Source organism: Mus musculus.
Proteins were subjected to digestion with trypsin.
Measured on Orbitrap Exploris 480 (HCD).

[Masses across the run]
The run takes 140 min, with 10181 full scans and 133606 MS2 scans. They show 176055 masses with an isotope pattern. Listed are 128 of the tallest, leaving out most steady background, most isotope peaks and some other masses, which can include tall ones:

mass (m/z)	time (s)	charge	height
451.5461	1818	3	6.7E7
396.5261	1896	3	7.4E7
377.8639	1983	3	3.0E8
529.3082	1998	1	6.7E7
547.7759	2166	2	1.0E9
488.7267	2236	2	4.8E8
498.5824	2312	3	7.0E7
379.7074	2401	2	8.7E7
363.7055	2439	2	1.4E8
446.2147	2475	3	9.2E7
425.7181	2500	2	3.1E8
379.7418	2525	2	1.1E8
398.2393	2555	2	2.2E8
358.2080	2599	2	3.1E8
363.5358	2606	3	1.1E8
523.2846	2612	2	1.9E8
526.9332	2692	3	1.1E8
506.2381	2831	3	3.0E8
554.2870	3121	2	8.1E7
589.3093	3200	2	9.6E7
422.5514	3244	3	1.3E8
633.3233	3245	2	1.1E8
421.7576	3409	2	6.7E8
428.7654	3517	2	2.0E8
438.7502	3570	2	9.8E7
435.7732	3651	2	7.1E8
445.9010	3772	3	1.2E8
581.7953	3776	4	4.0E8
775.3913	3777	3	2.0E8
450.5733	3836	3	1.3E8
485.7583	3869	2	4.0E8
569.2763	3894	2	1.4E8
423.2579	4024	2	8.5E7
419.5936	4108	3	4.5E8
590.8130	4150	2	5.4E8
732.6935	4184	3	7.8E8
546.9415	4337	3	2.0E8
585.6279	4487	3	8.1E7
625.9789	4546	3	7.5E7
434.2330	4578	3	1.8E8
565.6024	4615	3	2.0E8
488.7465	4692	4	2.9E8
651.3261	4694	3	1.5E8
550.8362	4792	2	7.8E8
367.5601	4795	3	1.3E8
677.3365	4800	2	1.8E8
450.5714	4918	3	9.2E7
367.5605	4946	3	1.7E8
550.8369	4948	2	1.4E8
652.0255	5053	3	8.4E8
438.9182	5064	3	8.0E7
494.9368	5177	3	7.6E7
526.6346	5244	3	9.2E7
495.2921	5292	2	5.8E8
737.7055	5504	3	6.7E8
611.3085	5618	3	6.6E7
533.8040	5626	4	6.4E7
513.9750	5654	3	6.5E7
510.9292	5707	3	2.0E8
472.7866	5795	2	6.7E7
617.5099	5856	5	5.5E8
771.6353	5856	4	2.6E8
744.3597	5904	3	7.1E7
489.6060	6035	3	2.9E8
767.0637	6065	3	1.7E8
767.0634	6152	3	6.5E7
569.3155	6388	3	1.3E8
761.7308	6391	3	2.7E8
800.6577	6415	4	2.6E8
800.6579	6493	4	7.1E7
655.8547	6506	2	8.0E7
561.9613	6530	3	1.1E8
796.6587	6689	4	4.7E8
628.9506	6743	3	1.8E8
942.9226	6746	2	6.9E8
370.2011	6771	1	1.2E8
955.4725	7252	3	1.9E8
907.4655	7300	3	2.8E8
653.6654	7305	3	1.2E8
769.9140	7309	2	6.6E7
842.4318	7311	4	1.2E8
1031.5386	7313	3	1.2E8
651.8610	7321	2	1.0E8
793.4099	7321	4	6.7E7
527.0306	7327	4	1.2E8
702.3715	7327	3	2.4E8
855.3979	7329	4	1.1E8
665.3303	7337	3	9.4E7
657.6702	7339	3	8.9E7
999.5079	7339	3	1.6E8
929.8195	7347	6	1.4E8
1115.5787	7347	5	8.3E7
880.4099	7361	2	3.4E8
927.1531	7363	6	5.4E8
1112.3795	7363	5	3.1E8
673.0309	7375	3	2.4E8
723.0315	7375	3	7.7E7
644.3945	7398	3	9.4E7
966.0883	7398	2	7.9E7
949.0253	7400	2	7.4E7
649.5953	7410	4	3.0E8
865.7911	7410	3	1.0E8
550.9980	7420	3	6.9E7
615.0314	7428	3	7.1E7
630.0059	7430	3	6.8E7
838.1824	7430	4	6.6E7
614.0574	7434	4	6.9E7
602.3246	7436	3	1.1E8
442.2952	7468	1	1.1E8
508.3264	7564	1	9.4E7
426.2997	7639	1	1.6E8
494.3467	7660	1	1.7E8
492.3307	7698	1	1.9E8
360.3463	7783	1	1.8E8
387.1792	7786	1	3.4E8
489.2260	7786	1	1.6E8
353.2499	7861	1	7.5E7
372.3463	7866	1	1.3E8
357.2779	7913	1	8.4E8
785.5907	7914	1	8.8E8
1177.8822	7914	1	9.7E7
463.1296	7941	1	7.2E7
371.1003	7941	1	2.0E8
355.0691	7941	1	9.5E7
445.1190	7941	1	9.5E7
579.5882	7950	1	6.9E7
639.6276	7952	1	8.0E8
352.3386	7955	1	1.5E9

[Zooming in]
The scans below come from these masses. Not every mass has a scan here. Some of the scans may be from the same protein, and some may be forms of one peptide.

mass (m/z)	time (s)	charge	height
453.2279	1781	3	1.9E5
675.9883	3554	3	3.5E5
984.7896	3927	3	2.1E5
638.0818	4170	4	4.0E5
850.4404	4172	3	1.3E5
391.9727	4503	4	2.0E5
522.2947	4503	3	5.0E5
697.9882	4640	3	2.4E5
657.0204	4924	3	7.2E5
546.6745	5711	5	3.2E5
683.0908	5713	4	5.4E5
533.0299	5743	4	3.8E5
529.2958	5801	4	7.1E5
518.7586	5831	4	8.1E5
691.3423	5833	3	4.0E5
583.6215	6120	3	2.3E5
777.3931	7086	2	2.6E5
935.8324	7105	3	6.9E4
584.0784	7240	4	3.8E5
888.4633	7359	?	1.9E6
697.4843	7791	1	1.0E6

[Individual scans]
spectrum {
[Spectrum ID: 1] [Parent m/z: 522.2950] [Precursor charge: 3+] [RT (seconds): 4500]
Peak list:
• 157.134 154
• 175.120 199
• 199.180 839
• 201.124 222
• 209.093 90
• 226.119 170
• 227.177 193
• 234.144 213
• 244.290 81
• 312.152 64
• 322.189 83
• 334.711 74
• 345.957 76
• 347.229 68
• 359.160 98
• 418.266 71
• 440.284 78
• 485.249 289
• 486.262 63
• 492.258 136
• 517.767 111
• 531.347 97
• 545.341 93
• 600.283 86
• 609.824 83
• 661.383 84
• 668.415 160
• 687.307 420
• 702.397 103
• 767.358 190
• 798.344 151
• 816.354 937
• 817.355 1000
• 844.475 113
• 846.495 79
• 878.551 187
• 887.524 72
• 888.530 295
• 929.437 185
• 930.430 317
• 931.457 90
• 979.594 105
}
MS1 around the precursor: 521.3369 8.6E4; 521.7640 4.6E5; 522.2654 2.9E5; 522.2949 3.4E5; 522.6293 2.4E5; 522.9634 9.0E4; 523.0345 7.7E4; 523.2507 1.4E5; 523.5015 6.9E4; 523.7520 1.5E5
Ions assigned: 234.144 = y2, 347.229 = y3, 418.266 = y4, 531.347 = y5, 668.415 = y6, 334.711 = y6^2, 878.551 = y8, 979.594 = y9, 661.383 = y12^2, 359.160 = b3, 517.767 = b9^2, 609.824 = b11^2, 201.124 = y4-17^2, 226.119 = b2-18, 767.358 = b7-17, 322.189 = internal HLA
Candidate peptides:
1. DKDLNTPLHLAISK - secure, 99%

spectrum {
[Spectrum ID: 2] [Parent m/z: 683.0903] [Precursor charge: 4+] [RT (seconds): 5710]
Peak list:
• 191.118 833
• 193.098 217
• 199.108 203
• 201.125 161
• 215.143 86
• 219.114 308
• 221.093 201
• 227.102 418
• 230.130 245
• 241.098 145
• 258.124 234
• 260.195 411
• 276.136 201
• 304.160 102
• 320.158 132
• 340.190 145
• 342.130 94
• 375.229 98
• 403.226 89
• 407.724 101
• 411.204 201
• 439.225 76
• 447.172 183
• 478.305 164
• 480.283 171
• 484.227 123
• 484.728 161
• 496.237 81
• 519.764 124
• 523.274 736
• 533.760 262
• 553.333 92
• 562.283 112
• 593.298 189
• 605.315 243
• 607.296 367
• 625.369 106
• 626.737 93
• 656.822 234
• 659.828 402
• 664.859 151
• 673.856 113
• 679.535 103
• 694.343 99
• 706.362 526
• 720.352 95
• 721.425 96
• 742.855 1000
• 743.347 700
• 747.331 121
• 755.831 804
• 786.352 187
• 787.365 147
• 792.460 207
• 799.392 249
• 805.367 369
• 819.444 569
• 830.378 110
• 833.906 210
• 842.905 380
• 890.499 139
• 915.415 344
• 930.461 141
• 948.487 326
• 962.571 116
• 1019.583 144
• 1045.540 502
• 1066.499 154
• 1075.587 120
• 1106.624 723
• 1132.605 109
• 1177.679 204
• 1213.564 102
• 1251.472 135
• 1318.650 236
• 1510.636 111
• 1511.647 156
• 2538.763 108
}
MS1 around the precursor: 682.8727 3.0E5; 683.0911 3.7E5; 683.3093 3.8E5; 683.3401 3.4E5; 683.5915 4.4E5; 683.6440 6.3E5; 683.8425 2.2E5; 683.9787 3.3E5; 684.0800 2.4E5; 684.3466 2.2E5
Ions assigned: 260.195 = y2, 375.229 = y3, 605.315 = y5, 706.362 = y6, 819.444 = y7, 948.487 = y8, 1045.540 = y9, 523.274 = y9^2, 830.378 = b7, 484.227 = b8^2, 1066.499 = b9, 533.760 = b9^2, 1213.564 = b10, 607.296 = b10^2, 656.822 = b11^2, 742.855 = b13^2, 799.392 = b14^2, 842.905 = b15^2, 562.283 = b15^3, 930.461 = y8-18, 227.102 = b2-17, 833.906 = b15-18^2, 340.190 = internal PEI, 447.172 = internal TTED
Candidate peptides:
1. KDTSNHFHVFVGDLSPEITTEDIK - secure, 99%

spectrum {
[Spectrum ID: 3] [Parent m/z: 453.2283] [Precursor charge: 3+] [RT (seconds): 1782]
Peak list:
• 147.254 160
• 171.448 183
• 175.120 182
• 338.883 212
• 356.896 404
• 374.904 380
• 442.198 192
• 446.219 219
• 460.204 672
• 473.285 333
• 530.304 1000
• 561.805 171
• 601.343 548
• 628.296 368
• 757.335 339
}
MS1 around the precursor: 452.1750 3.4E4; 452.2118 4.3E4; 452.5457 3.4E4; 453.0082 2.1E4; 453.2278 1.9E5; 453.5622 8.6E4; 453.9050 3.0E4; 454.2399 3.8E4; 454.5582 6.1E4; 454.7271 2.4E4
Ions assigned: 175.120 = y1, 473.285 = y4, 530.304 = y5, 601.343 = y6, 460.204 = b4, 628.296 = b6, 757.335 = b7, 442.198 = b4-18
Candidate peptides:
1. KDSEPAEAGGIQR - secure, 99%

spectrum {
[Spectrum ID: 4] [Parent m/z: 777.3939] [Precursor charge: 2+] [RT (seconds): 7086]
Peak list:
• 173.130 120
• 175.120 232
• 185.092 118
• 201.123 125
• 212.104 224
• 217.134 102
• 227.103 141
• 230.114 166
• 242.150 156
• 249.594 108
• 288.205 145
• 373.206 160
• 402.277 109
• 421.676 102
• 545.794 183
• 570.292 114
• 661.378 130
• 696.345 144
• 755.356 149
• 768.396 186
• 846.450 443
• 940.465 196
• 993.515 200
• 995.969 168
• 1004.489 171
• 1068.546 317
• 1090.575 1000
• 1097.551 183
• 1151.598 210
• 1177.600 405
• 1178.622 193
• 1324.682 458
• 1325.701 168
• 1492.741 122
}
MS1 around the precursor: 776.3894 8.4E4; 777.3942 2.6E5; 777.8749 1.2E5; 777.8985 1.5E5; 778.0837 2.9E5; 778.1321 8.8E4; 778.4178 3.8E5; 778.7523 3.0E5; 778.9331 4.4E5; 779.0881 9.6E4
Ions assigned: 175.120 = y1, 288.205 = y2, 661.378 = y5, 846.450 = y7, 993.515 = y8, 1090.575 = y9, 545.794 = y9^2, 1177.600 = y10, 1324.682 = y11, 230.114 = b2, 212.104 = b2-18, 768.396 = parent-18^2, 185.092 = internal SP, 242.150 = internal QI
Candidate peptides:
1. QTFSPFGQIMEIR - secure, 99%

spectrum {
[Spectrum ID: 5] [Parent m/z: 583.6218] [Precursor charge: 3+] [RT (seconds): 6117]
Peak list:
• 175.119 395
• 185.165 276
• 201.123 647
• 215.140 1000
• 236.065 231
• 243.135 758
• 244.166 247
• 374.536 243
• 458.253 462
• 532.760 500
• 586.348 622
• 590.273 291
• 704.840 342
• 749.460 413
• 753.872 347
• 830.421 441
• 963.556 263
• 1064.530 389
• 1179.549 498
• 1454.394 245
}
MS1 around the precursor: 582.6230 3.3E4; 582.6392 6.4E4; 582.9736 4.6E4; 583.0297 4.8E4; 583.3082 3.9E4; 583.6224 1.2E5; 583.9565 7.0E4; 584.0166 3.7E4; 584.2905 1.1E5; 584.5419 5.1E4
Ions assigned: 175.119 = y1, 458.253 = y3, 586.348 = y4, 830.421 = y6, 1064.530 = y8, 532.760 = y8^2, 1179.549 = y9, 590.273 = y9^2, 753.872 = y12^2, 243.135 = b2, 215.140 = a2
Candidate peptides:
1. LEVDLDSFEDKPWR - secure, 99%

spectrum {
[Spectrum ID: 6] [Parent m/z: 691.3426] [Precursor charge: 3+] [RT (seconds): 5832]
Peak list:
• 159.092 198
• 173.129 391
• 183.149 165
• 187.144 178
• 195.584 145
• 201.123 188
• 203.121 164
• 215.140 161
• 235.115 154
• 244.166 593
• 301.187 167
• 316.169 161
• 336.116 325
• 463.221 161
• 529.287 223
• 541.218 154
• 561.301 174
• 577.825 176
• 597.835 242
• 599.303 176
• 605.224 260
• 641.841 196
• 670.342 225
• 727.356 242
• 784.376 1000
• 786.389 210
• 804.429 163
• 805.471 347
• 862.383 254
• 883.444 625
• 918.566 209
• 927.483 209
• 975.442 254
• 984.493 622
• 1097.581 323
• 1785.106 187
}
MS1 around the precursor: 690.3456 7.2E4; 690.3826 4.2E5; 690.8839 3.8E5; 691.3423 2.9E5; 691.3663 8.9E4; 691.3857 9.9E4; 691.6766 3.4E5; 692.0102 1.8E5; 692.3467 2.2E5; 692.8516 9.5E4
Ions assigned: 599.303 = y4, 727.356 = y5, 784.376 = y6, 883.444 = y7, 984.493 = y8, 1097.581 = y9, 670.342 = y11^2, 927.483 = y16^2, 605.224 = b6, 975.442 = b9, 316.169 = y2-17, 173.129 = internal TV-28, 187.144 = internal LT-28, 201.123 = internal TV, 215.140 = internal LT, 159.092 = W immonium
Candidate peptides:
1. AM(ox)DDGVKELLTVGQEHWK - secure, 99%

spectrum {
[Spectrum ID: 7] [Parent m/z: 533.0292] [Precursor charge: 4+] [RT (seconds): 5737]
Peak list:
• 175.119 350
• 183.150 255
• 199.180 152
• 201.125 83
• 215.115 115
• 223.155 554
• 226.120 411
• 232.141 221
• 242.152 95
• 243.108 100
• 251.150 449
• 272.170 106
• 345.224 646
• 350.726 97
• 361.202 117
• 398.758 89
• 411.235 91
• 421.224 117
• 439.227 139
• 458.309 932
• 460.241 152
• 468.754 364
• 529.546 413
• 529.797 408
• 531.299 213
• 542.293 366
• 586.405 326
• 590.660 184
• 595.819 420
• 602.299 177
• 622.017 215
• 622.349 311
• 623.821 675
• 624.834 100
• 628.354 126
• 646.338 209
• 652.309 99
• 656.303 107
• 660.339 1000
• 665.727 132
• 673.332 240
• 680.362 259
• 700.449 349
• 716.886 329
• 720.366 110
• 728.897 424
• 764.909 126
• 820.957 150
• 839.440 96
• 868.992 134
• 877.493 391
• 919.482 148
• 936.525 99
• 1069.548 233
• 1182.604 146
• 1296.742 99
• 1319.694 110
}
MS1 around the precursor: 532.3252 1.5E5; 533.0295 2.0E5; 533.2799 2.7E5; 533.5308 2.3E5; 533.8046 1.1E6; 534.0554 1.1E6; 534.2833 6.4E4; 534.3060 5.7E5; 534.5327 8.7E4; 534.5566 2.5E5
Ions assigned: 175.119 = y1, 839.440 = y6, 468.754 = y7^2, 542.293 = y8^2, 623.821 = y9^2, 680.362 = y10^2, 728.897 = y11^2, 243.108 = b2, 439.227 = b4, 602.299 = b5, 673.332 = b6, 919.482 = y7-17, 460.241 = y7-17^2, 720.366 = y11-17^2, 421.224 = b4-18, 656.303 = b6-17, 215.115 = a2, 411.235 = a4
Candidate peptides:
1. QNPVYAPLYFPEELHRR - secure, 99%
Likely co-fragmented peptide: HLQLAIRNDEELNKLLGR/4 at m/z 533.80, with 232.141 = y2, 251.150 = b2, 345.224 = y3, 458.309 = y4, 586.405 = y5, 700.449 = y6

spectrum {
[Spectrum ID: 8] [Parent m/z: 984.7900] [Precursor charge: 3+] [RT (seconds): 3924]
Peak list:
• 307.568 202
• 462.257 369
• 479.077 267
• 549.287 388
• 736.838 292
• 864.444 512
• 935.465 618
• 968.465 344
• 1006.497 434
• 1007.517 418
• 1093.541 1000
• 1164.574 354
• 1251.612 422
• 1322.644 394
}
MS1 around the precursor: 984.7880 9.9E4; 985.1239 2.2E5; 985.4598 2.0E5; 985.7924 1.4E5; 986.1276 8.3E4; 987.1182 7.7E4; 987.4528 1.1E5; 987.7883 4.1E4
Ions assigned: 462.257 = y4, 549.287 = y5, 864.444 = y8, 935.465 = y9, 1006.497 = y10, 1093.541 = y11, 1164.574 = y12, 1251.612 = y13, 1322.644 = y14, 968.465 = b9, 736.838 = b14^2
Candidate peptides:
1. TTVEATHDLNSSTDSAASASAASDISVESK - probable, 90%

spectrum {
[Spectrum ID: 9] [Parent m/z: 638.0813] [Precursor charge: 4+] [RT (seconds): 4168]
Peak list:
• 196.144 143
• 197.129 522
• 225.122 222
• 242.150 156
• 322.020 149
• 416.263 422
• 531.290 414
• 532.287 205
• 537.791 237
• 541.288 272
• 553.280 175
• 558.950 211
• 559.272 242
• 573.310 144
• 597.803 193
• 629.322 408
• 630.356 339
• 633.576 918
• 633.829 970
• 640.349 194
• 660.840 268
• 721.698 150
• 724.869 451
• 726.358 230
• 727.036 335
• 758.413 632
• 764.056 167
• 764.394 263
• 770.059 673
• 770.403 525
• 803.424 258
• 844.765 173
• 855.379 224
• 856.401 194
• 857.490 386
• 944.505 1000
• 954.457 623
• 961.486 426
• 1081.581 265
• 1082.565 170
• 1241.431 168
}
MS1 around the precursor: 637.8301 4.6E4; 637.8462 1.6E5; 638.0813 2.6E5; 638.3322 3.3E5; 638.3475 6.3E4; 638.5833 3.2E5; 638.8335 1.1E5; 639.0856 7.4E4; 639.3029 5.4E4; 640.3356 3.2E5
Ions assigned: 416.263 = y3, 531.290 = y4, 630.356 = y5, 758.413 = y6, 857.490 = y7, 944.505 = y8, 1081.581 = y9, 541.288 = y9^2, 727.036 = y18^3, 770.059 = y19^3, 242.150 = b2, 532.287 = y9-18^2, 660.840 = y11-17^2, 724.869 = y12-17^2, 225.122 = b2-17, 855.379 = b7-17, 954.457 = b8-17, 597.803 = b10-18^2, 726.358 = b12-17^2, 633.576 = parent-18^4, 633.829 = parent-17^4
Candidate peptides:
1. QLESEREVLQQQHSVQVDQLR - probable, 90%

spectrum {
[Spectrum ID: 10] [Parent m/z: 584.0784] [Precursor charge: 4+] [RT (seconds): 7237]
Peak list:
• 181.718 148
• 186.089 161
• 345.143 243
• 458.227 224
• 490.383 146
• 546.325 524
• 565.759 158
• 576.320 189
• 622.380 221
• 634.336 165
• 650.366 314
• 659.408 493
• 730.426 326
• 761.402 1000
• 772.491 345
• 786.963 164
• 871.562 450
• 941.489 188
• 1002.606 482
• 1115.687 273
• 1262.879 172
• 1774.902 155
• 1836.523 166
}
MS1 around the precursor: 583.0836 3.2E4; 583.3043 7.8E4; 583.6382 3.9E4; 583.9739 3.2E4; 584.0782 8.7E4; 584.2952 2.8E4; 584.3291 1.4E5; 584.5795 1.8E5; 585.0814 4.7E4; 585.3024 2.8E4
Ions assigned: 546.325 = y5, 659.408 = y6, 772.491 = y7, 871.562 = y8, 1002.606 = y9, 1115.687 = y10, 622.380 = y11^2, 730.426 = y13^2, 786.963 = y14^2, 576.320 = b6, 761.402 = b8, 186.089 = internal GQ, 345.143 = internal SEQ, 458.227 = internal QISE
Candidate peptides:
1. KFVGGSGQISEQIMVLLGDKVK - probable, 90%

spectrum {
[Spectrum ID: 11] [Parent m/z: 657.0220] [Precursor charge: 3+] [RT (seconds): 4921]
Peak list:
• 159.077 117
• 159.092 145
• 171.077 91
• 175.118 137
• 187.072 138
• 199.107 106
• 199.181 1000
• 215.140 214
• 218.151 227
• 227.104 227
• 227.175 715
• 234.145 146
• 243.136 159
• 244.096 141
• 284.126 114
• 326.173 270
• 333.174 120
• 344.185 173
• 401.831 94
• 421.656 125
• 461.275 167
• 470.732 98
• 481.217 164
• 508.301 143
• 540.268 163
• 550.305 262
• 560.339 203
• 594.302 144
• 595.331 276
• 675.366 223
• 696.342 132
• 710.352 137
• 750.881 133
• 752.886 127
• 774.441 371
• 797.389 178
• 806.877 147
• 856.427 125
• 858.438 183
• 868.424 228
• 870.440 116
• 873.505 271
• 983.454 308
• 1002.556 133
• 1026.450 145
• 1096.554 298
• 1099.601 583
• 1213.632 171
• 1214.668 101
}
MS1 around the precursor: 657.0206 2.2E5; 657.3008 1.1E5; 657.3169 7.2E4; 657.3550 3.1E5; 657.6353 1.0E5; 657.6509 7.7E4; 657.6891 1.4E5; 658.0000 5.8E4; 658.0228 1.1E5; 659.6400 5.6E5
Ions assigned: 218.151 = y2, 333.174 = y3, 461.275 = y4, 560.339 = y5, 675.366 = y6, 774.441 = y7, 873.505 = y8, 1002.556 = y9, 1099.601 = y10, 550.305 = y10^2, 1213.632 = y11, 750.881 = y14^2, 227.175 = b2, 1096.554 = b10, 806.877 = y15-17^2, 199.181 = a2, 159.077 = internal AD-28, 187.072 = internal AD, 199.107 = internal PE-28, 215.140 = internal LE-28, 227.104 = internal PE, 243.136 = internal LE, 326.173 = internal PEV, 540.268 = internal PEVVD
Candidate peptides:
1. LLLETADNPEVVDVKDAK - secure, 99%
Likely co-fragmented peptide: ESGGEEWVLDASDSPVHR/3 at m/z 657.30, with 175.118 = y1, 508.301 = y4, 595.331 = y5, 797.389 = y7, 868.424 = y8, 983.454 = y9

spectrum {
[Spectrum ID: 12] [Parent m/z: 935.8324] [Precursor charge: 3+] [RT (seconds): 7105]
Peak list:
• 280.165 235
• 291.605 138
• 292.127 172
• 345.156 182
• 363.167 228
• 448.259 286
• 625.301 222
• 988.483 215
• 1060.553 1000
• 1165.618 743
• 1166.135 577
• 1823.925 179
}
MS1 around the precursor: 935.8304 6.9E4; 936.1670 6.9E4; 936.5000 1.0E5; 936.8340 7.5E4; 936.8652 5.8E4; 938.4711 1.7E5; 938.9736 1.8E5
Ions assigned: 1060.553 = y18^2, 1165.618 = y20^2, 292.127 = b3, 363.167 = b4, 345.156 = b4-18
Candidate peptides:
1. FGSAIPIPSLPDKQVTGRFEEEFIK - uncertain, 60%

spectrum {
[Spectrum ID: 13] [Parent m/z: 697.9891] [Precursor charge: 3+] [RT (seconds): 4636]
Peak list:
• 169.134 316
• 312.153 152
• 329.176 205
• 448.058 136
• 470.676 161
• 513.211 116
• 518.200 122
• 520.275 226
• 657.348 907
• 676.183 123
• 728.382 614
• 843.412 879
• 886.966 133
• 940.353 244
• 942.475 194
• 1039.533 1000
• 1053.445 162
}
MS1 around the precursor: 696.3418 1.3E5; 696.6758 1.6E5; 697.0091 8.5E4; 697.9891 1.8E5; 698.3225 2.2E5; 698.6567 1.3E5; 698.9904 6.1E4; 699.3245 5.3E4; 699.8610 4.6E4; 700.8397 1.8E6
Ions assigned: 657.348 = y5, 329.176 = y5^2, 728.382 = y6, 843.412 = y7, 942.475 = y8, 1039.533 = y9, 520.275 = y9^2, 940.353 = b8, 470.676 = b8^2, 518.200 = b9-18^2
Candidate peptides:
1. TM(ox)DDM(ox)GKEIPVDAPWQAR - probable, 90%

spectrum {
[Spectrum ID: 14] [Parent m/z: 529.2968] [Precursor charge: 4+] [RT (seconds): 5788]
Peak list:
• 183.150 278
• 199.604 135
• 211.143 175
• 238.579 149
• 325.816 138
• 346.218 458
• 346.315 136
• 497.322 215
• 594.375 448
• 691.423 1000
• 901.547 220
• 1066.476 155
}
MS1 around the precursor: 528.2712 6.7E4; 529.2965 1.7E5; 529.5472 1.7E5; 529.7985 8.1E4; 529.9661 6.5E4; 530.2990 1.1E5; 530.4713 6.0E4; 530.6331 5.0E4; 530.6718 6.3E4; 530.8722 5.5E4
Ions assigned: 497.322 = y4, 594.375 = y5, 691.423 = y6, 346.218 = y6^2, 183.150 = internal LP-28, 211.143 = internal LP
Candidate peptides:
1. SDPKLPEDAIFPLPPPRPK - uncertain, 60%

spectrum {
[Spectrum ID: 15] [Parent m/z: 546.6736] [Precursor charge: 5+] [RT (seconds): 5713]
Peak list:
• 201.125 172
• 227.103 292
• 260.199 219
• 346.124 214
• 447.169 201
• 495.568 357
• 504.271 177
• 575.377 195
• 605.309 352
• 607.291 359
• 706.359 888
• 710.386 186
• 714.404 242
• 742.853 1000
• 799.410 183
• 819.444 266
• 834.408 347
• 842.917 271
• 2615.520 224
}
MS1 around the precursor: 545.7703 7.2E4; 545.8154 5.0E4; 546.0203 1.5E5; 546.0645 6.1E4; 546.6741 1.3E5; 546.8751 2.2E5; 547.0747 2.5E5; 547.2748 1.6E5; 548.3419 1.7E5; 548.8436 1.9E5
Same neutral mass as scan 2, at another charge and at about the same time. Shared peaks include scan 2's b10^2, b13^2, b15^2, y2, y5, y6 and y7.
Ions assigned: 260.199 = y2, 504.271 = y4, 605.309 = y5, 706.359 = y6, 819.444 = y7, 607.291 = b10^2, 742.853 = b13^2, 495.568 = b13^3, 842.917 = b15^2, 227.103 = b2-17, 834.408 = b15-17^2, 201.125 = internal LS, 346.124 = internal TED, 447.169 = internal TTED
Candidate peptides:
1. KDTSNHFHVFVGDLSPEITTEDIK - probable, 90%

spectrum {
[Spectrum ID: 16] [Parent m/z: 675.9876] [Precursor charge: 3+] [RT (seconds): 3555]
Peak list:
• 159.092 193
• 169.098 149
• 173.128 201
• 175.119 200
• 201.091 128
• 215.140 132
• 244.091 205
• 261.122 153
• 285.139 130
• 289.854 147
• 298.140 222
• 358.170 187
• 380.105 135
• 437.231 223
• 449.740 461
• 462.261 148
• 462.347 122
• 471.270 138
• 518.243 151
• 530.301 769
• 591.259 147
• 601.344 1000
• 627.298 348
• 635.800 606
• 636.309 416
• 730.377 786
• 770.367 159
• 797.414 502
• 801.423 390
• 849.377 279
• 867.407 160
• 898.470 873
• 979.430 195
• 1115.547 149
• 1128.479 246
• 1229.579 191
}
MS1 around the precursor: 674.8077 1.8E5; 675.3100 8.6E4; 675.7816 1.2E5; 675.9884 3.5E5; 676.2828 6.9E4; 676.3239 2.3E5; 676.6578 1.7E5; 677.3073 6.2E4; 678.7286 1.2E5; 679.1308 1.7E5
Relative to scan 3, the neutral mass is about 668.28 Da heavier. Shared peaks include that scan's y1, y5 and y6. Shifted by that mass: scan 3's b4 to 1128.479 (b10 here).
Ions assigned: 175.119 = y1, 530.301 = y5, 601.344 = y6, 730.377 = y7, 801.423 = y8, 898.470 = y9, 449.740 = y9^2, 1229.579 = y12, 1128.479 = b10, 244.091 = b3-18, 169.098 = internal PA, 261.122 = internal PY, 298.140 = internal EPA
Candidate peptides:
1. SSSPYFKDSEPAEAGGIQR - probable, 90%

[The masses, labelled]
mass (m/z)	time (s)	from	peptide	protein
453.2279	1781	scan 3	KDSEPAEAGGIQR	Snx9
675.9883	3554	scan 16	SSSPYFKDSEPAEAGGIQR	Snx9
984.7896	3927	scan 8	TTVEATHDLNSSTDSAASASAASDISVESK	Il16
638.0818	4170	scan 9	QLESEREVLQQQHSVQVDQLR	Ikbkg
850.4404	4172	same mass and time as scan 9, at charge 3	QLESEREVLQQQHSVQVDQLR	Ikbkg
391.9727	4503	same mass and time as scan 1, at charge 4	DKDLNTPLHLAISK	Ankrd44
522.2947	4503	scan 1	DKDLNTPLHLAISK	Ankrd44
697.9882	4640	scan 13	TM(ox)DDM(ox)GKEIPVDAPWQAR	Maoa
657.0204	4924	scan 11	LLLETADNPEVVDVKDAK	Ankrd44
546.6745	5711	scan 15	KDTSNHFHVFVGDLSPEITTEDIK	Tial1
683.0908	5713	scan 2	KDTSNHFHVFVGDLSPEITTEDIK	Tial1
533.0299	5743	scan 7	QNPVYAPLYFPEELHRR	Hmox1
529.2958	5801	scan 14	SDPKLPEDAIFPLPPPRPK (uncertain)	Gga1, if the peptide is right
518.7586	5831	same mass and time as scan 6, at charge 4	AM(ox)DDGVKELLTVGQEHWK	Snx9
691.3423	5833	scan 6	AM(ox)DDGVKELLTVGQEHWK	Snx9
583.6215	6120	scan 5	LEVDLDSFEDKPWR	Fip1l1
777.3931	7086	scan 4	QTFSPFGQIMEIR	Tial1 (or a close relative)
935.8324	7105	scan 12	FGSAIPIPSLPDKQVTGRFEEEFIK (uncertain)	Snx9, if the peptide is right
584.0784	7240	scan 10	KFVGGSGQISEQIMVLLGDKVK	Maoa
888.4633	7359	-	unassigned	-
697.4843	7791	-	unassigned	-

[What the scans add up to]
- Scans 1 and 11: 2 peptides of Serine/threonine-protein phosphatase 6 regulatory ankyrin repeat subunit B (Ankrd44, B2RXR6). These scans cover residues 652-669 and 903-916 of its 993 residues.
- Scans 2, 4 and 15: 2 peptides of Nucleolysin TIAR (Tial1, P70318). These scans cover residues 108-131 and 240-252 of its 392 residues. 1 of the peptides could also come from a close relative.
- Scans 3, 6 and 16: 3 peptides of Sorting nexin-9 (Snx9, Q91VH2). These scans cover residues 173-191 and 408-425 of its 595 residues. Scan 12 may belong here too.
- Scans 10 and 13: 2 peptides of Amine oxidase [flavin-containing] A (Maoa, Q64133). These scans cover residues 130-147 and 218-239 of its 526 residues.